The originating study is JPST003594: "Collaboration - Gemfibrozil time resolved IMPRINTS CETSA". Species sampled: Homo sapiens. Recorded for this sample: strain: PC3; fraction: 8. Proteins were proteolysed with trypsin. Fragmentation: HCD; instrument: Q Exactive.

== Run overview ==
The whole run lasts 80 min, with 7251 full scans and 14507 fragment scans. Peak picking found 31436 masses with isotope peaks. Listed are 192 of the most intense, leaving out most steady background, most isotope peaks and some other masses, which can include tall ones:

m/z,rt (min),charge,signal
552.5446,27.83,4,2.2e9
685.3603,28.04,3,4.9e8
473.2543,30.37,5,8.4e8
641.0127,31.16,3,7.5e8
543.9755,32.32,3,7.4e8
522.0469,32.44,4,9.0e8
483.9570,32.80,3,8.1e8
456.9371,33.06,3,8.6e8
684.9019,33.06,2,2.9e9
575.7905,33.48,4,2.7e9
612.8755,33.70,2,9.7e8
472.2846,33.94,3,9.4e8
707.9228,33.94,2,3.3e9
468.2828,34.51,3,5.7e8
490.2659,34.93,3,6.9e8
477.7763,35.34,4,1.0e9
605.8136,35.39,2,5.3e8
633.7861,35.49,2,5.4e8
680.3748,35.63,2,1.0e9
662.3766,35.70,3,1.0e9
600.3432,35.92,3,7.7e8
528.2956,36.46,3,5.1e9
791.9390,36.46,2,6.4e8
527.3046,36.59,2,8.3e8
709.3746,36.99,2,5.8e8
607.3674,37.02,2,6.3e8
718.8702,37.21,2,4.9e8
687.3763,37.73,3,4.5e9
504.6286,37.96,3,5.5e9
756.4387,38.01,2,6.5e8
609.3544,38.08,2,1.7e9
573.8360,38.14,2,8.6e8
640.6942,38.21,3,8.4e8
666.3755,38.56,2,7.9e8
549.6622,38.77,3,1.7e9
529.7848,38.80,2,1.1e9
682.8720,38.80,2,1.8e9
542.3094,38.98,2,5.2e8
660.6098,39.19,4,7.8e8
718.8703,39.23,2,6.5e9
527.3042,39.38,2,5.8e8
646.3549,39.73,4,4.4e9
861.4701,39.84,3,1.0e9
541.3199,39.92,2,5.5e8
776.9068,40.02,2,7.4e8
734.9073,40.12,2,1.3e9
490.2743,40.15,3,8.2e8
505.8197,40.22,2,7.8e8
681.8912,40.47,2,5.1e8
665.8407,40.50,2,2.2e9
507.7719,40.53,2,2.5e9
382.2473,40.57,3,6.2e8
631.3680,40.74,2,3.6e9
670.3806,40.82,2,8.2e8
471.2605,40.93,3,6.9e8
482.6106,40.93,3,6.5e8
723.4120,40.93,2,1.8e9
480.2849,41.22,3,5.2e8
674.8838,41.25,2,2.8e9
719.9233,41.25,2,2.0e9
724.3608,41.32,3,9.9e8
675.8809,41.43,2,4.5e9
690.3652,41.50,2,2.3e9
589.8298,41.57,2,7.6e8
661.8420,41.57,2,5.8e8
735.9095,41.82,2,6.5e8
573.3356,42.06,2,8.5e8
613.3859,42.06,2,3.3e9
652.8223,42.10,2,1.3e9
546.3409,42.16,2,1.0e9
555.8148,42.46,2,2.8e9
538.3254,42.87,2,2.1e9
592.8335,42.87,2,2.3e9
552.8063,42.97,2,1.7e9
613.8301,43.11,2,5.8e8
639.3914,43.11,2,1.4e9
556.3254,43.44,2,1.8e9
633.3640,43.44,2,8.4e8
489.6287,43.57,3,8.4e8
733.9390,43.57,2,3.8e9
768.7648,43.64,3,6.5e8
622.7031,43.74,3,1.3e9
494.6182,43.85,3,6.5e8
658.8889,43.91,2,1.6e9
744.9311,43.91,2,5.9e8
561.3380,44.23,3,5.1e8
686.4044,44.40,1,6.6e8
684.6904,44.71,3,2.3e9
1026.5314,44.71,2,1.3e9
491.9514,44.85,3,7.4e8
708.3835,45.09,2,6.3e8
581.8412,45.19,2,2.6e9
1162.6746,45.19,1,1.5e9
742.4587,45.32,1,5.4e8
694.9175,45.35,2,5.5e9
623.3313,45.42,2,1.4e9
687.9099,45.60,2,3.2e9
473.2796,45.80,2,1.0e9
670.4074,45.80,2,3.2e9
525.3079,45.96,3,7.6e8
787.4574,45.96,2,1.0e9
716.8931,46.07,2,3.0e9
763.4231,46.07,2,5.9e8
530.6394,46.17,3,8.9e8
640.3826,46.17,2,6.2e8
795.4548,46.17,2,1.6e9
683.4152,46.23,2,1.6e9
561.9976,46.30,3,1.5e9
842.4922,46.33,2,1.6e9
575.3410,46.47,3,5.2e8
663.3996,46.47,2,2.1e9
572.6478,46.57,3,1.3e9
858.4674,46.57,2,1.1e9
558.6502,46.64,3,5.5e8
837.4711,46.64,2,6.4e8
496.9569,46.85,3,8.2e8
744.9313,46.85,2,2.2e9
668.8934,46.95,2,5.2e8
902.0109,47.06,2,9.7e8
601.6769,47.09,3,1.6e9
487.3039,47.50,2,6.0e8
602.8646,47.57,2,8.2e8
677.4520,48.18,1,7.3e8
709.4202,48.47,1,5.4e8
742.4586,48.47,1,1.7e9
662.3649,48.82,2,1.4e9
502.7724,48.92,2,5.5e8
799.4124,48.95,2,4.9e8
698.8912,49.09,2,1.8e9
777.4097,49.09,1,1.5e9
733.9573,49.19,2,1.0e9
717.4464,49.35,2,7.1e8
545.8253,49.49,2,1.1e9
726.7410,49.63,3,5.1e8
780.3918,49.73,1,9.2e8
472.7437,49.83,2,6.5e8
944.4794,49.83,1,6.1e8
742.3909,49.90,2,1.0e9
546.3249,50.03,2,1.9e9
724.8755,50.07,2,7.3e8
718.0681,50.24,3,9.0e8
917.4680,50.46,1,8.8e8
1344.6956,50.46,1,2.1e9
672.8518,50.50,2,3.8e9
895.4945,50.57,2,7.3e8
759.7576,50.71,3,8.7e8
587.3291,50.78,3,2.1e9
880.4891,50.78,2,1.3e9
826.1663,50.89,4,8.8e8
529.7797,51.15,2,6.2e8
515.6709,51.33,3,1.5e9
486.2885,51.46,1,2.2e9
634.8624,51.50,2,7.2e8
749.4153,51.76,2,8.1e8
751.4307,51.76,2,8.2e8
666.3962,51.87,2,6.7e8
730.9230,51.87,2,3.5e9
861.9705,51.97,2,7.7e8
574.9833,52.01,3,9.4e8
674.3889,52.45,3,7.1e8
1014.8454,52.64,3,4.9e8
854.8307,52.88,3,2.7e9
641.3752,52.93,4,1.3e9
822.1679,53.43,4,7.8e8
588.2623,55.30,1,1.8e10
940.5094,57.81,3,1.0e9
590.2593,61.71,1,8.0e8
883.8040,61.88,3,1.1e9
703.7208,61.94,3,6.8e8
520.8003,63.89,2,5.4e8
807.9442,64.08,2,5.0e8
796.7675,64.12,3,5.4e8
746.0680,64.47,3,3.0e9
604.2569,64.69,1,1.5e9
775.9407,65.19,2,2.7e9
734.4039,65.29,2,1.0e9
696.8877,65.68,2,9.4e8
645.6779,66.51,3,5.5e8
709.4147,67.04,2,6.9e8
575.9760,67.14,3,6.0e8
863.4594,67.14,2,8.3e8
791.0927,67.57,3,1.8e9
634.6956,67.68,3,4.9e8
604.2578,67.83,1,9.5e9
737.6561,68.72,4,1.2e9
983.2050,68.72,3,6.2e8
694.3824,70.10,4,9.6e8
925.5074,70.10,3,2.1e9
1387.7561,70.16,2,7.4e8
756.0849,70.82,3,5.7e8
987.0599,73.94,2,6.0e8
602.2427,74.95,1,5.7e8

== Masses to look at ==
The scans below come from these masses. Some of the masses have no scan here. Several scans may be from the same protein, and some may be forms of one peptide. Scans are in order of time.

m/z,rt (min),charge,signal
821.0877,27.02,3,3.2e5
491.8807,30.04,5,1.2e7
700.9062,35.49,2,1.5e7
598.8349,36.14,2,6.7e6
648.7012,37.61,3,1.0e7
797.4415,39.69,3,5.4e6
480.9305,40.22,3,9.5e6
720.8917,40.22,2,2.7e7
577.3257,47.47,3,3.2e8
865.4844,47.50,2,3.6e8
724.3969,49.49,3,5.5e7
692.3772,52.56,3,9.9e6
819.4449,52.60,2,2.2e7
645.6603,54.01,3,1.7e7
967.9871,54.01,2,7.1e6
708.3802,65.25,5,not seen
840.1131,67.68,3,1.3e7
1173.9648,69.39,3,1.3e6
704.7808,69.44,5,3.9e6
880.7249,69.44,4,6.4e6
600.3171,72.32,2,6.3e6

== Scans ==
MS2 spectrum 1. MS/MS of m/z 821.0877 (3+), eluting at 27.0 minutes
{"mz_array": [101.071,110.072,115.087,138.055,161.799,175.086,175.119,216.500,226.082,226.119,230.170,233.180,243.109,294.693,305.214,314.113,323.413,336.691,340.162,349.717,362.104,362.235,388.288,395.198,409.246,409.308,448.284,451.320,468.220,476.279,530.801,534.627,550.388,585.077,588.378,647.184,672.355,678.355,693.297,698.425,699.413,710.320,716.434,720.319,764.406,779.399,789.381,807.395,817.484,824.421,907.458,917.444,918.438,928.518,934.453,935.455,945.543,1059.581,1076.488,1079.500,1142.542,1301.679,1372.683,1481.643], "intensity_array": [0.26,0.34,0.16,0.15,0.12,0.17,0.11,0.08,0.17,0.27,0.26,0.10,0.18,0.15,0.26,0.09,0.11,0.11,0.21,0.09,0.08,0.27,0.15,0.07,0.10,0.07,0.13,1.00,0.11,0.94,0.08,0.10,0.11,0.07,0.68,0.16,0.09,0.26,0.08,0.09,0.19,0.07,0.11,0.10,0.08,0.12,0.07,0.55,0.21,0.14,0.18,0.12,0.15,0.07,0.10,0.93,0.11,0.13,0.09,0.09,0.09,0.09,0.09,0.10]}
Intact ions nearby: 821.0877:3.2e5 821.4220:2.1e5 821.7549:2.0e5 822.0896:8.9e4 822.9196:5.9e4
Leading candidate: (tmtpro)-GNW(ox)EQPQNQNQTQHK(tmtpro) (prob. 90%)
Fragment annotation: 451.320 y1, 588.378 y2, 294.693 y2 2+, 716.434 y3, 817.484 y4, 409.246 y4 2+, 945.543 y5, 1059.581 y6, 1301.679 y8, 362.235 b1, 476.279 b2, 678.355 b3, 807.395 b4, 935.455 b5, 698.425 y3-H2O, 699.413 y3-NH3, 928.518 y5-NH3, 789.381 b4-H2O, 917.444 b5-H2O, 448.284 a2, 779.399 a4, 907.458 a5, 226.119 QP internal, 243.109 QN internal, 340.162 PQN internal, 468.220 QPQN internal, 710.320 PQNQNQ internal, 101.071 imm Q, 110.072 imm H, 305.214 cleaved tag

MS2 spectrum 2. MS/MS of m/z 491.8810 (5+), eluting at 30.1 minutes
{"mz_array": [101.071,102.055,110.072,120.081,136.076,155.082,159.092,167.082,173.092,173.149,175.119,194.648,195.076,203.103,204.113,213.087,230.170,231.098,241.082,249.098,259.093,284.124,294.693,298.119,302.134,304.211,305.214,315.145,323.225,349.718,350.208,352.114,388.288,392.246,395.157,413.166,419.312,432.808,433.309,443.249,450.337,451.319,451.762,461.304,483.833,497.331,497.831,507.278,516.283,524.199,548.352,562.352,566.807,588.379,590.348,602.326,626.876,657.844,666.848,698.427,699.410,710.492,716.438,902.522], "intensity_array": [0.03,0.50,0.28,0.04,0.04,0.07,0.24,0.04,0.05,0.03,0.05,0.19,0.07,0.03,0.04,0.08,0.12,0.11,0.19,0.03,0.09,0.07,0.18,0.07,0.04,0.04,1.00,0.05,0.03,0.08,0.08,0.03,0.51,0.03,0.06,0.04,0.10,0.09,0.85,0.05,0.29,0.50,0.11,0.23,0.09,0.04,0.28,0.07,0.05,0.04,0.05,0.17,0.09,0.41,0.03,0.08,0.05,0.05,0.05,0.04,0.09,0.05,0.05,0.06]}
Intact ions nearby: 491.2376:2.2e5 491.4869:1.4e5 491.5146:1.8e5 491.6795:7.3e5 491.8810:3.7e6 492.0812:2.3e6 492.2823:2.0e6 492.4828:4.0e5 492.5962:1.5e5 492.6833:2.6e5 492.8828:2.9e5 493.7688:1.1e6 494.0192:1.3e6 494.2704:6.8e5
Leading candidate: (tmtpro)-KK(tmtpro)EEEATEWQHK(tmtpro) (prob. 70%); alternatively K(tmtpro)K(tmtpro)EEEATEWQHK(tmtpro) (prob. 30%)
The peaks do not settle the modification site.
Fragment annotation, assuming the first: 451.319 y1, 588.379 y2, 294.693 y2 2+, 716.438 y3, 902.522 y4, 451.762 y4 2+, 516.283 y5 2+, 566.807 y6 2+, 602.326 y7 2+, 666.848 y8 2+, 433.309 b1, 497.831 b3 2+, 562.352 b4 2+, 626.876 b5 2+, 698.427 y3-H2O, 699.410 y3-NH3, 350.208 y3-NH3 2+, 443.249 y4-NH3 2+, 507.278 y5-H2O 2+, 657.844 y8-H2O 2+, 155.082 AT-H2O internal, 173.092 AT internal, 203.103 TE-CO internal, 213.087 TE-H2O internal, 231.098 TE internal, 241.082 EE-H2O internal, 259.093 EE internal, 284.124 EAT-H2O internal, 302.134 EAT internal, 315.145 WQ internal, 101.071 imm Q, 102.055 imm E, 110.072 imm H, 159.092 imm W, 305.214 cleaved tag

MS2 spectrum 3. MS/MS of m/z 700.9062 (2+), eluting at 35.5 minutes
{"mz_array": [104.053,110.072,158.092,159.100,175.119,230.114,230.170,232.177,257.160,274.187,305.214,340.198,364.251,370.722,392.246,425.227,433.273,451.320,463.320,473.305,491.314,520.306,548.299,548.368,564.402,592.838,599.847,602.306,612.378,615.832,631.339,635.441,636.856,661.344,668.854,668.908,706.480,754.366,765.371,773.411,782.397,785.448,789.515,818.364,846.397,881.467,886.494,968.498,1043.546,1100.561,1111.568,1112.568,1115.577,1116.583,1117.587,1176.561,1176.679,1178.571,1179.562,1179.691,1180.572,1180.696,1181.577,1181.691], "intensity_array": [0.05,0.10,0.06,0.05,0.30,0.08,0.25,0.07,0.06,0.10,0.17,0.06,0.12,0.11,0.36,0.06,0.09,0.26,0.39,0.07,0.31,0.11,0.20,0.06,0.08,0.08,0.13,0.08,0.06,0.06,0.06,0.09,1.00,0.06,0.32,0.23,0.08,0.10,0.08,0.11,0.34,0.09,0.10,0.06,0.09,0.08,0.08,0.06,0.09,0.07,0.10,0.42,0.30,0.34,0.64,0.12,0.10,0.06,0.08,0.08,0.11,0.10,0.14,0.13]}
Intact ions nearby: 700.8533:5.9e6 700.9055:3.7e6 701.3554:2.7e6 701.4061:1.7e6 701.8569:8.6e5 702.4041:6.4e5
Leading candidate: (tmtpro)-QDM(ox)AALK(tmtpro) (prob. 90%)
Fragment annotation: 451.320 y1, 564.402 y2, 635.441 y3, 706.480 y4, 433.273 b1, 548.299 b2, 789.515 y5-CH4SO, 631.339 b3-CH4SO, 773.411 b5-CH4SO, 886.494 b6-CH4SO, 520.306 a2, 668.908 p-CH4SO 2+, 104.053 imm M, 305.214 cleaved tag

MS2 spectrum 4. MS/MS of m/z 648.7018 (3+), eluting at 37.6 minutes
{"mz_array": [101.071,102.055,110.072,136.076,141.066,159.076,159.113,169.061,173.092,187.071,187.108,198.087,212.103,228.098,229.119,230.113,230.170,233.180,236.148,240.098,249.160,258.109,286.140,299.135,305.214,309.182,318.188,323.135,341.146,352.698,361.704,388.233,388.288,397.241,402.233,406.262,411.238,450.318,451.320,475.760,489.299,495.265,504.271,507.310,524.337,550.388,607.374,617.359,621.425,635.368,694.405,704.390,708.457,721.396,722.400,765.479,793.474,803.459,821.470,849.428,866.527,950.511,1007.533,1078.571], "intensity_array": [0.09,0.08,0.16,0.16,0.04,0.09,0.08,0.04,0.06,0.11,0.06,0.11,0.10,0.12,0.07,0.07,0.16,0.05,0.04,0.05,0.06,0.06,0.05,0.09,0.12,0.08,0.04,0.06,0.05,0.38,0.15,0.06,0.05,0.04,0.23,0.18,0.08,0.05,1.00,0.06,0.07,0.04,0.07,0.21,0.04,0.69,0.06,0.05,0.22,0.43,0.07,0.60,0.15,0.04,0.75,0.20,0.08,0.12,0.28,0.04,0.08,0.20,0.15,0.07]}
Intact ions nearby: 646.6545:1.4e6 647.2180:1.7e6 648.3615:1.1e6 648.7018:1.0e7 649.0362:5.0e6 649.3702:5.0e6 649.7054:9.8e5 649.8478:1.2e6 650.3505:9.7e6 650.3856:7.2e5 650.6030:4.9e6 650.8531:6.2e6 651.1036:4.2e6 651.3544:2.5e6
Leading candidate: (tmtpro)-TTQSVEGATGSAVK(tmtpro) (prob. 99%)
Fragment annotation: 451.320 y1, 550.388 y2, 621.425 y3, 708.457 y4, 765.479 y5, 866.527 y6, 406.262 b1, 507.310 b2, 635.368 b3, 722.400 b4, 821.470 b5, 950.511 b6, 1007.533 b7, 1078.571 b8, 489.299 b2-H2O, 617.359 b3-H2O, 704.390 b4-H2O, 803.459 b5-H2O, 607.374 a3, 694.405 a4, 793.474 a5, 141.066 TG-H2O internal, 159.076 TG internal, 159.113 SV-CO internal, 169.061 EG-H2O internal, 173.092 AT internal, 187.071 EG internal, 187.108 SV internal, 212.103 TQ-H2O internal, 229.119 VE internal, 230.113 TQ internal, 240.098 EGA-H2O internal, 258.109 EGA internal, 286.140 VEG internal, 101.071 imm Q, 102.055 imm E, 305.214 cleaved tag

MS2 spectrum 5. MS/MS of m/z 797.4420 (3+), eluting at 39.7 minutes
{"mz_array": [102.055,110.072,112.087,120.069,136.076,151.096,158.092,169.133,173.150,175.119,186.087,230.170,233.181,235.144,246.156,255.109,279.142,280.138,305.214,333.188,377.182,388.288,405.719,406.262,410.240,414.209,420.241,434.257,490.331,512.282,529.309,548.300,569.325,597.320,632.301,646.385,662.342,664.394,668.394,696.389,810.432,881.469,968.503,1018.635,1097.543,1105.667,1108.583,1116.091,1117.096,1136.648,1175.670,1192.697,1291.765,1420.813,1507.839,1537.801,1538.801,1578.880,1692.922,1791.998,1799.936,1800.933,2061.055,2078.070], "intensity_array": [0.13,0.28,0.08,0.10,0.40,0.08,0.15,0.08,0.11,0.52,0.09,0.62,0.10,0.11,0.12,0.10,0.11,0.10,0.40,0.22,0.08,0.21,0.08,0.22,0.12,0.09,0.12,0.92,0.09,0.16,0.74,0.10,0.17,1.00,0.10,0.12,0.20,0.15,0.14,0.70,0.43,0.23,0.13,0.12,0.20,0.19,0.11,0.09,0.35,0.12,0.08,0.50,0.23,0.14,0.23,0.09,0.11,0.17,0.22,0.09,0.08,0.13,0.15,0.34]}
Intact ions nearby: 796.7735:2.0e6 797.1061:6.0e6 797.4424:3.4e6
Leading candidate: not identified

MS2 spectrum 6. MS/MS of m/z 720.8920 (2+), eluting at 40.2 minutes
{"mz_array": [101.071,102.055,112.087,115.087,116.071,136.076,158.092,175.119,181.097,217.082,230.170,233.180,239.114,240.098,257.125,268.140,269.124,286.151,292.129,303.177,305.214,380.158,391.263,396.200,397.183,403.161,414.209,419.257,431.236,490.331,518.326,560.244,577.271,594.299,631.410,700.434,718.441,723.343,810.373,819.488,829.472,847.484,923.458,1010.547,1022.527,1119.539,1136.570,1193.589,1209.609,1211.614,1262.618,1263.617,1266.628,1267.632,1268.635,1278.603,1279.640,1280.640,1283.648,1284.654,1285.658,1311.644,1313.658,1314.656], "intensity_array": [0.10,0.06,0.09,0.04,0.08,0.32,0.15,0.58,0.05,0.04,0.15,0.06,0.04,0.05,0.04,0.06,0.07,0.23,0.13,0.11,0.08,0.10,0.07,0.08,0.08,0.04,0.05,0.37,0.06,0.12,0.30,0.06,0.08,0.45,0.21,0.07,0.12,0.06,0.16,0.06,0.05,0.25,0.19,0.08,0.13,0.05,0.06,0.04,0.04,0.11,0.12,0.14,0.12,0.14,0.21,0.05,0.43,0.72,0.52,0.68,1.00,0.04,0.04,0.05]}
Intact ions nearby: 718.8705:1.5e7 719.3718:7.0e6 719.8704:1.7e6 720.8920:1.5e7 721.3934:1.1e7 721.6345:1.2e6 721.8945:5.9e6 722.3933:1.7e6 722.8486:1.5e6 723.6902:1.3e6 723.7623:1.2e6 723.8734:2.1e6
Leading candidate: (tmtpro)-NVLSEYQQR (prob. 99%)
Fragment annotation: 175.119 y1, 303.177 y2, 431.236 y3, 594.299 y4, 723.343 y5, 810.373 y6, 923.458 y7, 1022.527 y8, 419.257 b1, 518.326 b2, 631.410 b3, 718.441 b4, 847.484 b5, 1010.547 b6, 158.092 y1-NH3, 286.151 y2-NH3, 414.209 y3-NH3, 577.271 y4-NH3, 700.434 b4-H2O, 829.472 b5-H2O, 391.263 a1, 490.331 a2, 819.488 a5, 217.082 SE internal, 257.125 QQ internal, 292.129 YQ internal, 101.071 imm Q, 102.055 imm E, 112.087 imm R-NH3, 136.076 imm Y, 305.214 cleaved tag

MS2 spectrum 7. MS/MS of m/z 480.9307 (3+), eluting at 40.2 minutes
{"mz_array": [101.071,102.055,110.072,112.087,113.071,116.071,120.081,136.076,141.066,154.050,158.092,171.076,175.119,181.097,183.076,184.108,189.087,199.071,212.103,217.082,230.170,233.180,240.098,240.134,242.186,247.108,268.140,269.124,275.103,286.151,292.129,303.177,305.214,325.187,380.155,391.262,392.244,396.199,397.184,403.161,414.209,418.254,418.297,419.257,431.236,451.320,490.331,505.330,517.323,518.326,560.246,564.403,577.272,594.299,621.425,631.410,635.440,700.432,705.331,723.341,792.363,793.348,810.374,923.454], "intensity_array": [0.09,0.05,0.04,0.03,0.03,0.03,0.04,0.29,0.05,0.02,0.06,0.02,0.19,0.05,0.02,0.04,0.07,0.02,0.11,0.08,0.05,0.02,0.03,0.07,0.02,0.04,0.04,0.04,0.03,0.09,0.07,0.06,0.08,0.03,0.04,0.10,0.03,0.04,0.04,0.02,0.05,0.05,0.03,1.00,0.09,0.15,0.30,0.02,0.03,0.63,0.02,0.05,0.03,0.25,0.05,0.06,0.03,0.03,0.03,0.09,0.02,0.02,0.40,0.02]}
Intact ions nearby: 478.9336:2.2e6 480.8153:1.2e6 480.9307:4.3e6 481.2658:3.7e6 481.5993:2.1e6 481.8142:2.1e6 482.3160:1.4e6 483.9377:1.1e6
Same neutral mass as scan 6, in a different charge state and at about the same time. Shared peaks include that scan's b3, y1, y2, y3, y4, y5, y6 and y7.
Leading candidate: (tmtpro)-NVLSEYQQR (prob. 99%)
Fragment annotation: 175.119 y1, 303.177 y2, 431.236 y3, 594.299 y4, 723.341 y5, 810.374 y6, 923.454 y7, 419.257 b1, 518.326 b2, 631.410 b3, 158.092 y1-NH3, 286.151 y2-NH3, 414.209 y3-NH3, 577.272 y4-NH3, 705.331 y5-H2O, 792.363 y6-H2O, 793.348 y6-NH3, 700.432 b4-H2O, 391.262 a1, 490.331 a2, 189.087 SE-CO internal, 199.071 SE-H2O internal, 217.082 SE internal, 292.129 YQ internal, 101.071 imm Q, 102.055 imm E, 112.087 imm R-NH3, 136.076 imm Y, 305.214 cleaved tag

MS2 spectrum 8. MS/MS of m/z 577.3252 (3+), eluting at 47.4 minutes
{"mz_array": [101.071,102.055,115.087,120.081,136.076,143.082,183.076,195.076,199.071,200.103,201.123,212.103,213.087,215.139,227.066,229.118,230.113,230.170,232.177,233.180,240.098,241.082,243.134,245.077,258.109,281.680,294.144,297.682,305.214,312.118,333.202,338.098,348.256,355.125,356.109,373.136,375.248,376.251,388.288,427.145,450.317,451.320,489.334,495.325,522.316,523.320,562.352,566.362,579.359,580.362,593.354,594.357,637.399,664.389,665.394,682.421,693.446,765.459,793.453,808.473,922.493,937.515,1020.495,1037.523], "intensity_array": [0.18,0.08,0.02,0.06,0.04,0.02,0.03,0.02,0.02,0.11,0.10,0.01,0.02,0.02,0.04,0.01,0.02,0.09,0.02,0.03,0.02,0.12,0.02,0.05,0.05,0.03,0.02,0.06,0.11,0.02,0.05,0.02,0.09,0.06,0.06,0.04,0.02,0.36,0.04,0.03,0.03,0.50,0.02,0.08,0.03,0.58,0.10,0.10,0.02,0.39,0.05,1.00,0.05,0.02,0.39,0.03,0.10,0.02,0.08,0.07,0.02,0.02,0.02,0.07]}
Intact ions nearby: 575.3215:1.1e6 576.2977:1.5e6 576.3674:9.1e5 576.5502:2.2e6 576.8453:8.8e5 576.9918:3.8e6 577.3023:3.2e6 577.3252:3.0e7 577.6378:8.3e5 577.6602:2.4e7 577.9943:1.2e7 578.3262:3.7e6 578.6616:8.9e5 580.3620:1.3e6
Leading candidate: (tmtpro)-AFAAQEDLEK(tmtpro) (prob. 99%)
Fragment annotation: 451.320 y1, 580.362 y2, 693.446 y3, 808.473 y4, 937.515 y5, 376.251 b1, 523.320 b2, 594.357 b3, 665.394 b4, 793.453 b5, 922.493 b6, 1037.523 b7, 562.352 y2-H2O, 281.680 y2-H2O 2+, 1020.495 b7-NH3, 348.256 a1, 495.325 a2, 566.362 a3, 637.399 a4, 765.459 a5, 115.087 AA-CO internal, 143.082 AA internal, 200.103 AQ internal, 201.123 DL-CO internal, 215.139 LE-CO internal, 227.066 ED-H2O internal, 229.118 DL internal, 230.113 QE-CO internal, 240.098 QE-H2O internal, 243.134 LE internal, 245.077 ED internal, 258.109 QE internal, 355.125 QED-H2O internal, 373.136 QED internal, 101.071 imm Q, 102.055 imm E, 120.081 imm F, 305.214 cleaved tag

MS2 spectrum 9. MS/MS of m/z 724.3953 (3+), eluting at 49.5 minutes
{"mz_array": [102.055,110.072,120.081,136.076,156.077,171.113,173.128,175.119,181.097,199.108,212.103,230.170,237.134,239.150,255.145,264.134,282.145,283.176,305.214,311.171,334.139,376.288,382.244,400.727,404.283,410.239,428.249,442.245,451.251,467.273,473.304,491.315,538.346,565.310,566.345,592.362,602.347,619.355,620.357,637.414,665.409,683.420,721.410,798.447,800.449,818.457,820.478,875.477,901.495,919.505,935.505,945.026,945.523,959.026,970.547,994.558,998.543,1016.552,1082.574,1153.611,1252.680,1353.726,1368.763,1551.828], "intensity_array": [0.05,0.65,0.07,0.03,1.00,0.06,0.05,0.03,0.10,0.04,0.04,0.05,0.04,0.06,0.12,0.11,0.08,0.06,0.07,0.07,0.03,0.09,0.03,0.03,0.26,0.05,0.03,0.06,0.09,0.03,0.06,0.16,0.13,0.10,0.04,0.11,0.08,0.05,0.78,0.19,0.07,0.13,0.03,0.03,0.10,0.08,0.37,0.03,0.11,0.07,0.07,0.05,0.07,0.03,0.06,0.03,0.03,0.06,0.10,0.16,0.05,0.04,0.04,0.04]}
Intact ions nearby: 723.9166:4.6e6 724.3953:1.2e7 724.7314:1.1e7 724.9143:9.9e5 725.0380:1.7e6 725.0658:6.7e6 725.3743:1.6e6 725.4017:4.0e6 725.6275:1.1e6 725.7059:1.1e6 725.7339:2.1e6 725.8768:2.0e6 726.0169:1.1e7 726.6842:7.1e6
Leading candidate: no confident match

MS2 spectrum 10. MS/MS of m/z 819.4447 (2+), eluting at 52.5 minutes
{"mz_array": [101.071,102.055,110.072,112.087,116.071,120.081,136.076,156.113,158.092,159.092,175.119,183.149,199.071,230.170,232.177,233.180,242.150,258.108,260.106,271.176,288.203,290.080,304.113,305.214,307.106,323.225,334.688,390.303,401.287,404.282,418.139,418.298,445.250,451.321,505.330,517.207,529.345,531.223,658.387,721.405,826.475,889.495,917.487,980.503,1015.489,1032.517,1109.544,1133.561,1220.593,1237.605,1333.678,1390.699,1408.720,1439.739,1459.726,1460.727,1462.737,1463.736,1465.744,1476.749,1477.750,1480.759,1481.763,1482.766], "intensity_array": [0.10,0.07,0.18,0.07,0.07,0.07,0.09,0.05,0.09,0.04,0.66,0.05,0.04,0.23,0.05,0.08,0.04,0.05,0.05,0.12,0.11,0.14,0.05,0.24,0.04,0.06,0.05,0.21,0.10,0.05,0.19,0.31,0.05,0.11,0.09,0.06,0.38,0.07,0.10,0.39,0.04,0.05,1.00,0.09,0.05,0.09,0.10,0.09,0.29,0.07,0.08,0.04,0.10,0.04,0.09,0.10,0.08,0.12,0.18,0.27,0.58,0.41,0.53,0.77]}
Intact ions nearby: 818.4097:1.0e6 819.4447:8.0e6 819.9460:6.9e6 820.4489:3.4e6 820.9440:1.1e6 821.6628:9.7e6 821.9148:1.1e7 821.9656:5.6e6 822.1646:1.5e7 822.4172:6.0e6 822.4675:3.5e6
Leading candidate: (tmtpro)-LSTDVC(cam)EQILR (prob. 99%)
Fragment annotation: 175.119 y1, 288.203 y2, 401.287 y3, 529.345 y4, 658.387 y5, 917.487 y7, 1032.517 y8, 1133.561 y9, 1220.593 y10, 418.298 b1, 505.330 b2, 721.405 b4, 980.503 b6, 1109.544 b7, 1237.605 b8, 158.092 y1-NH3, 271.176 y2-NH3, 1015.489 y8-NH3, 390.303 a1, 242.150 QI internal, 258.108 EQ internal, 260.106 VC(cam) internal, 290.080 C(cam)E internal, 304.113 STD internal, 418.139 C(cam)EQ internal, 517.207 VC(cam)EQ internal, 531.223 C(cam)EQI internal, 101.071 imm Q, 102.055 imm E, 112.087 imm R-NH3, 305.214 cleaved tag

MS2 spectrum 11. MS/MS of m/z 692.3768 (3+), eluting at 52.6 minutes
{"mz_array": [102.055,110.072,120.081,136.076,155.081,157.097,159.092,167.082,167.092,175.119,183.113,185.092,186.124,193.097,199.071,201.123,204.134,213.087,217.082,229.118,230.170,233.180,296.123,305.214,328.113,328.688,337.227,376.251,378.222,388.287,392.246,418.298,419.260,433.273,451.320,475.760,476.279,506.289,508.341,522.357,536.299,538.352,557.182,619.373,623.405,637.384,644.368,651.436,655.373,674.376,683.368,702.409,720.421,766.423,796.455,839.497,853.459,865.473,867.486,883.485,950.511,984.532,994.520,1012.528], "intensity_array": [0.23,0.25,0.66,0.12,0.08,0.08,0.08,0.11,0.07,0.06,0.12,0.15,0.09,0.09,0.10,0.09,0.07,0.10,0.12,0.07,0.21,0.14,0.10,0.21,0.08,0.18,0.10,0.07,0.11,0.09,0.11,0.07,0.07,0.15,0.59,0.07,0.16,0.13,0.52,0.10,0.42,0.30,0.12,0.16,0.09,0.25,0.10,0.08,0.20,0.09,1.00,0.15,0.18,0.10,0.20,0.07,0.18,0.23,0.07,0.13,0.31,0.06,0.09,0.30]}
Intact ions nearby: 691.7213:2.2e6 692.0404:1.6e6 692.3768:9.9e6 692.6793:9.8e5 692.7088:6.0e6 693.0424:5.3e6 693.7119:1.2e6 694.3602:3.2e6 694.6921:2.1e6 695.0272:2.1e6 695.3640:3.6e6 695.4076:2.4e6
Leading candidate: (tmtpro)-SSGFISELPSEEGK(tmtpro) (prob. 99%)
Fragment annotation: 451.320 y1, 508.341 y2, 637.384 y3, 766.423 y4, 853.459 y5, 950.511 y6, 475.760 y6 2+, 392.246 b1, 536.299 b3, 683.368 b4, 796.455 b5, 883.485 b6, 1012.528 b7, 619.373 y3-H2O, 865.473 b6-H2O, 994.520 b7-H2O, 655.373 a4, 984.532 a7, 157.097 PS-CO internal, 167.082 PS-H2O internal, 183.113 IS-H2O internal, 185.092 PS internal, 199.071 SE-H2O internal, 201.123 IS internal, 217.082 SE internal, 102.055 imm E, 120.081 imm F, 305.214 cleaved tag

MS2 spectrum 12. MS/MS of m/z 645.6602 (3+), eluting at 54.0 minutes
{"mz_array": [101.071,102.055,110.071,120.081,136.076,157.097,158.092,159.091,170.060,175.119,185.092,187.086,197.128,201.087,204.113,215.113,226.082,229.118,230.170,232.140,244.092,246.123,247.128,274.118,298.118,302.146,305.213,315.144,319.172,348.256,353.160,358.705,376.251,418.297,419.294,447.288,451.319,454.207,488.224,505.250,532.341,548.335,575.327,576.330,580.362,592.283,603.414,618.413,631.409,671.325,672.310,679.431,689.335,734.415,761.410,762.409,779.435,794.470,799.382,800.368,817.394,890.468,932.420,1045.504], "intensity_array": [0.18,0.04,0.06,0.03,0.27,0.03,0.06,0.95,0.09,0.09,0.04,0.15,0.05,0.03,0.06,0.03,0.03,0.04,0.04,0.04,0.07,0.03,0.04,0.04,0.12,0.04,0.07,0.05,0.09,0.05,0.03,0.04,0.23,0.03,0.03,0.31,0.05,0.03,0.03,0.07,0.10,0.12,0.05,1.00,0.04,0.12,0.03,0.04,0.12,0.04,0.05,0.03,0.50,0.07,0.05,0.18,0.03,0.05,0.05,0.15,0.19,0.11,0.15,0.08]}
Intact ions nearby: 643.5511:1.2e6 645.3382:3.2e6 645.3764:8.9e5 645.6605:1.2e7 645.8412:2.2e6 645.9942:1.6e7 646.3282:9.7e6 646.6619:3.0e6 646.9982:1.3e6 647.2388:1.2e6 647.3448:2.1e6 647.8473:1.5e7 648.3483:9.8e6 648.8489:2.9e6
Leading candidate: (tmtpro)-AAEWQLDQPSWSGR (prob. 99%)
Fragment annotation: 175.119 y1, 232.140 y2, 319.172 y3, 505.250 y4, 592.283 y5, 689.335 y6, 817.394 y7, 932.420 y8, 1045.504 y9, 376.251 b1, 447.288 b2, 576.330 b3, 762.409 b4, 890.468 b5, 158.092 y1-NH3, 215.113 y2-NH3, 302.146 y3-NH3, 488.224 y4-NH3, 671.325 y6-H2O, 672.310 y6-NH3, 799.382 y7-H2O, 800.368 y7-NH3, 348.256 a1, 419.294 a2, 548.335 a3, 734.415 a4, 157.097 PS-CO internal, 185.092 PS internal, 201.087 AE internal, 229.118 LD internal, 244.092 DQ internal, 246.123 SW-CO internal, 274.118 SW internal, 315.144 WQ internal, 101.071 imm Q, 102.055 imm E, 159.091 imm W, 305.213 cleaved tag

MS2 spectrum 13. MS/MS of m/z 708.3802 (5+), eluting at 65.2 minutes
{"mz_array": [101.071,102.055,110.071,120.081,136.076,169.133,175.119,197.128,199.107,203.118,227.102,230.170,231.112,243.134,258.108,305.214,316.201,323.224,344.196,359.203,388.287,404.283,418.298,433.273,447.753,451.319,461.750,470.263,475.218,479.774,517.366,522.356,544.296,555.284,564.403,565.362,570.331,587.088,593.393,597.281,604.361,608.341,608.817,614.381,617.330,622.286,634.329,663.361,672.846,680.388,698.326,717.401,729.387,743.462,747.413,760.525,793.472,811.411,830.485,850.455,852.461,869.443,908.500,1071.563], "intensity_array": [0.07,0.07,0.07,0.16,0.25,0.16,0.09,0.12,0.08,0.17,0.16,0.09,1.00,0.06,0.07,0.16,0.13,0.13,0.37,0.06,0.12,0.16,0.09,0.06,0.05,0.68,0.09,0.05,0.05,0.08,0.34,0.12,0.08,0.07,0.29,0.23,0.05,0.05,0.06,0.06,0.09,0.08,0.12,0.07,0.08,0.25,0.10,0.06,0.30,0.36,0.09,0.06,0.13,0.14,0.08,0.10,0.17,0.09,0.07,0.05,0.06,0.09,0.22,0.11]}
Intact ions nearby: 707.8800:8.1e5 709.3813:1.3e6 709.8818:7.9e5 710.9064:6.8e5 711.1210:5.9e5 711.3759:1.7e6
Leading candidate: (tmtpro)-QHFIQEEQILEIDC(cam)TM(ox)LTPEPVLK(tmtpro) selected as M+2 (prob. 98%)
Fragment annotation: 451.319 y1, 564.403 y2, 760.525 y4, 433.273 b1, 570.331 b2, 717.401 b3, 359.203 b3 2+, 830.485 b4, 479.774 b5 2+, 544.296 b6 2+, 608.817 b7 2+, 672.846 b8 2+, 729.387 b9 2+, 850.455 b11 2+, 101.071 imm Q, 102.055 imm E, 110.071 imm H, 120.081 imm F, 305.214 cleaved tag

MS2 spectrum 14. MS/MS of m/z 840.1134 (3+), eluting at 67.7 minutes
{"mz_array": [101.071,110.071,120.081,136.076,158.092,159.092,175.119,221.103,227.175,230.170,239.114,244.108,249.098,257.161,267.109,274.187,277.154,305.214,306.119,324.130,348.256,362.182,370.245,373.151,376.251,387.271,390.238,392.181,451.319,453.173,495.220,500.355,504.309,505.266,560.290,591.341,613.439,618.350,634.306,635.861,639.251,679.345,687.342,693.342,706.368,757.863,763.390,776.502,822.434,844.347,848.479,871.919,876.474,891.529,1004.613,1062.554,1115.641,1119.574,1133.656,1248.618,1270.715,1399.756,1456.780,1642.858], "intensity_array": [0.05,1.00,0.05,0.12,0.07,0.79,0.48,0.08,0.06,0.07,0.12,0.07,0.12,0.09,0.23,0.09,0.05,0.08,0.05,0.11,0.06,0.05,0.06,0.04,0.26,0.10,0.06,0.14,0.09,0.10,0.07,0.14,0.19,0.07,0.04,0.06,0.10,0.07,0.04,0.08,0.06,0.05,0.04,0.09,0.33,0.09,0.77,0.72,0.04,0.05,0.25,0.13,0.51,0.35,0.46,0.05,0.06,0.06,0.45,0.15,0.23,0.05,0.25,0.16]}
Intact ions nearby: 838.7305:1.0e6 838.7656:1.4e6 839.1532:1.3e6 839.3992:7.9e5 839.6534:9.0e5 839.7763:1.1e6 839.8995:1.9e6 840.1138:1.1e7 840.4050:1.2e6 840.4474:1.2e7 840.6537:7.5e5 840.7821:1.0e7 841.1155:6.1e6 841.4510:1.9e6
Leading candidate: (tmtpro)-AQSDGIWGEHEIDYILLVR (prob. 99%)
Fragment annotation: 175.119 y1, 274.187 y2, 387.271 y3, 500.355 y4, 613.439 y5, 776.502 y6, 891.529 y7, 1004.613 y8, 1133.656 y9, 1270.715 y10, 635.861 y10 2+, 1399.756 y11, 1456.780 y12, 1642.858 y13, 376.251 b1, 504.309 b2, 591.341 b3, 706.368 b4, 763.390 b5, 876.474 b6, 1062.554 b7, 1119.574 b8, 1248.618 b9, 693.342 b10 2+, 757.863 b11 2+, 871.919 b13 2+, 158.092 y1-NH3, 257.161 y2-NH3, 370.245 y3-NH3, 1115.641 y9-H2O, 348.256 a1, 848.479 a6, 227.175 IL internal, 239.114 EH-CO internal, 244.108 WG internal, 249.098 EH-H2O internal, 267.109 EH internal, 277.154 YI internal, 306.119 GEH-H2O internal, 324.130 GEH internal, 373.151 WGE internal, 390.238 YIL internal, 392.181 IDY internal, 453.173 GEHE internal, 495.220 HEID internal, 505.266 IDYI internal, 101.071 imm Q, 110.071 imm H, 136.076 imm Y, 159.092 imm W, 305.214 cleaved tag

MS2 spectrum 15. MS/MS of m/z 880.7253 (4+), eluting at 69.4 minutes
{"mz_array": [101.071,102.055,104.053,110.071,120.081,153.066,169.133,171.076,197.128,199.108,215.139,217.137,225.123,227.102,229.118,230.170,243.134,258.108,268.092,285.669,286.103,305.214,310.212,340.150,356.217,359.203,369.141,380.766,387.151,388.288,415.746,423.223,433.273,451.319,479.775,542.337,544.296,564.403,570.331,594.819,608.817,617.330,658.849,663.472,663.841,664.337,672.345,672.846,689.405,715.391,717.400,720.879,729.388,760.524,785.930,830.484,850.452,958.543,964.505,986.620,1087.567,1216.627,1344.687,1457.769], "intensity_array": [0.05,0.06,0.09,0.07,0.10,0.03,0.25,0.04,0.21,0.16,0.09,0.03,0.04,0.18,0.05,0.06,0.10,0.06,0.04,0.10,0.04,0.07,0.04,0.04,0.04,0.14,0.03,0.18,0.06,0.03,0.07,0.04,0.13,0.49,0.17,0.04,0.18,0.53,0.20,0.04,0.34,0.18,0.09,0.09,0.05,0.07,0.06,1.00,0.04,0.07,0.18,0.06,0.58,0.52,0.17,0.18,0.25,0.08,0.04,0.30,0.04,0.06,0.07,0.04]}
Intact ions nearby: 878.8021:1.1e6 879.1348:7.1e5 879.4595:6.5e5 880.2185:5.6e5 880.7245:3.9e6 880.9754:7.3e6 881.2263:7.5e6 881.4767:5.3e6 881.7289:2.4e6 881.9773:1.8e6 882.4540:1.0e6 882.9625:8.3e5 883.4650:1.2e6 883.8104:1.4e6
Leading candidate: (tmtpro)-QHFIQEEQILEIDC(cam)TMLTPEPVLK(tmtpro) (prob. 99%)
Fragment annotation: 451.319 y1, 564.403 y2, 663.472 y3, 760.524 y4, 380.766 y4 2+, 986.620 y6, 433.273 b1, 570.331 b2, 285.669 b2 2+, 717.400 b3, 359.203 b3 2+, 830.484 b4, 415.746 b4 2+, 958.543 b5, 479.775 b5 2+, 544.296 b6 2+, 1216.627 b7, 608.817 b7 2+, 1344.687 b8, 672.846 b8 2+, 1457.769 b9, 729.388 b9 2+, 785.930 b10 2+, 850.452 b11 2+, 964.505 b13 2+, 663.841 b8-H2O 2+, 664.337 b8-NH3 2+, 720.879 b9-NH3 2+, 542.337 a2, 689.405 a3, 169.133 PV-CO internal, 197.128 PV internal, 199.108 TP internal, 215.139 LT internal, 225.123 LE-H2O internal, 227.102 PE internal, 229.118 ID internal, 243.134 LE internal, 258.108 QE internal, 310.212 PVL internal, 356.217 ILE internal, 369.141 QEE-H2O internal, 387.151 QEE internal, 423.223 PEPV internal, 101.071 imm Q, 102.055 imm E, 104.053 imm M, 110.071 imm H, 120.081 imm F, 305.214 cleaved tag

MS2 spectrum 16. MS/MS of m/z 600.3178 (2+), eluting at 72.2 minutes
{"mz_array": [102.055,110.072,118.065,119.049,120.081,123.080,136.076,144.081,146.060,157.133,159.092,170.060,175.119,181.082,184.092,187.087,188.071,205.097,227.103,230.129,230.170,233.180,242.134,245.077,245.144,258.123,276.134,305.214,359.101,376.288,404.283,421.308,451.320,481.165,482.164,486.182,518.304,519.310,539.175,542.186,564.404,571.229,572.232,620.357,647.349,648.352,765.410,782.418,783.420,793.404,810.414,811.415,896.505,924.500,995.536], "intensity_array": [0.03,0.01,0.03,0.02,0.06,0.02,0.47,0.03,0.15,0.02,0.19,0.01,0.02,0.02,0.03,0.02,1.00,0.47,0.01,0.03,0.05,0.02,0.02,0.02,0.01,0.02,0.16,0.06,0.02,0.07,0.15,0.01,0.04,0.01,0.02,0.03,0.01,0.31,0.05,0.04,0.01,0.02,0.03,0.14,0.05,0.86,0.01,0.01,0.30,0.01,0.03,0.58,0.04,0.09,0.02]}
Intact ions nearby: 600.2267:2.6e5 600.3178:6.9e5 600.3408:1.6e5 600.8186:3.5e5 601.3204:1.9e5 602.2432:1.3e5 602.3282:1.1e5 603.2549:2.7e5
Leading candidate: (tmtpro)-VDEYLAW (prob. 99%)
Fragment annotation: 205.097 y1, 276.134 y2, 404.283 b1, 519.310 b2, 648.352 b3, 811.415 b4, 924.500 b5, 995.536 b6, 187.087 y1-H2O, 258.123 y2-H2O, 793.404 b4-H2O, 376.288 a1, 620.357 a3, 783.420 a4, 896.505 a5, 245.077 DE internal, 102.055 imm E, 136.076 imm Y, 159.092 imm W, 305.214 cleaved tag

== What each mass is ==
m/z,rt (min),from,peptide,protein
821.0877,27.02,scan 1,(tmtpro)-GNW(ox)EQPQNQNQTQHK(tmtpro),UBAP2L
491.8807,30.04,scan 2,(tmtpro)-KK(tmtpro)EEEATEWQHK(tmtpro) (site uncertain),RDX
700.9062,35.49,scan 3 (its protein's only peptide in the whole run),(tmtpro)-QDM(ox)AALK(tmtpro),CARS2 (rests on one peptide)
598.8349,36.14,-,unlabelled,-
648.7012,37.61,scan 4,(tmtpro)-TTQSVEGATGSAVK(tmtpro),UBAP2L
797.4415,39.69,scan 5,unlabelled,-
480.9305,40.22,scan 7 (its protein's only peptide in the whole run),(tmtpro)-NVLSEYQQR,UPP1 (rests on one peptide)
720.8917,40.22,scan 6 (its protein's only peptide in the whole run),(tmtpro)-NVLSEYQQR,UPP1 (rests on one peptide)
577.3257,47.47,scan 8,(tmtpro)-AFAAQEDLEK(tmtpro),RDX
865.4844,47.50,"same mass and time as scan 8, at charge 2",(tmtpro)-AFAAQEDLEK(tmtpro),RDX
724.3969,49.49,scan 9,unlabelled,-
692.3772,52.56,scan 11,(tmtpro)-SSGFISELPSEEGK(tmtpro),CARMIL1
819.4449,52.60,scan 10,(tmtpro)-LSTDVC(cam)EQILR,CARMIL1
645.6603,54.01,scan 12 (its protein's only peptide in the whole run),(tmtpro)-AAEWQLDQPSWSGR,NECAP2 (rests on one peptide)
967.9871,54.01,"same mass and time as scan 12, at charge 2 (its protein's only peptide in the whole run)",(tmtpro)-AAEWQLDQPSWSGR,NECAP2 (rests on one peptide)
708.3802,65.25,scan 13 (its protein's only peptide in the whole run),(tmtpro)-QHFIQEEQILEIDC(cam)TM(ox)LTPEPVLK(tmtpro) selected as M+2,GARS1 (rests on one peptide)
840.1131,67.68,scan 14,(tmtpro)-AQSDGIWGEHEIDYILLVR,IDI1
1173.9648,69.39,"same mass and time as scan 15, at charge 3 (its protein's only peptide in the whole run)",(tmtpro)-QHFIQEEQILEIDC(cam)TMLTPEPVLK(tmtpro),GARS1 (rests on one peptide)
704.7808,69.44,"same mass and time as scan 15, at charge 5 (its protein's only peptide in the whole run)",(tmtpro)-QHFIQEEQILEIDC(cam)TMLTPEPVLK(tmtpro),GARS1 (rests on one peptide)
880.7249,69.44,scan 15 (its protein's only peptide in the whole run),(tmtpro)-QHFIQEEQILEIDC(cam)TMLTPEPVLK(tmtpro),GARS1 (rests on one peptide)
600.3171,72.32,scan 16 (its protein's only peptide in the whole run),(tmtpro)-VDEYLAW,GSTT1 (rests on one peptide)

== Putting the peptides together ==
- Scans 1 and 4: 2 peptides of Ubiquitin-associated protein 2-like (UBAP2L, Q14157). These scans cover residues 12-26 and 631-644 of its 1087 residues.
- Scans 2 and 8: 2 peptides of Radixin (RDX, P35241). These scans cover residues 437-458 of its 583 residues.
- Scans 10 and 11: 2 peptides of F-actin-uncapping protein LRRC16A (CARMIL1, Q5VZK9). These scans cover residues 230-240 and 967-980 of its 1371 residues.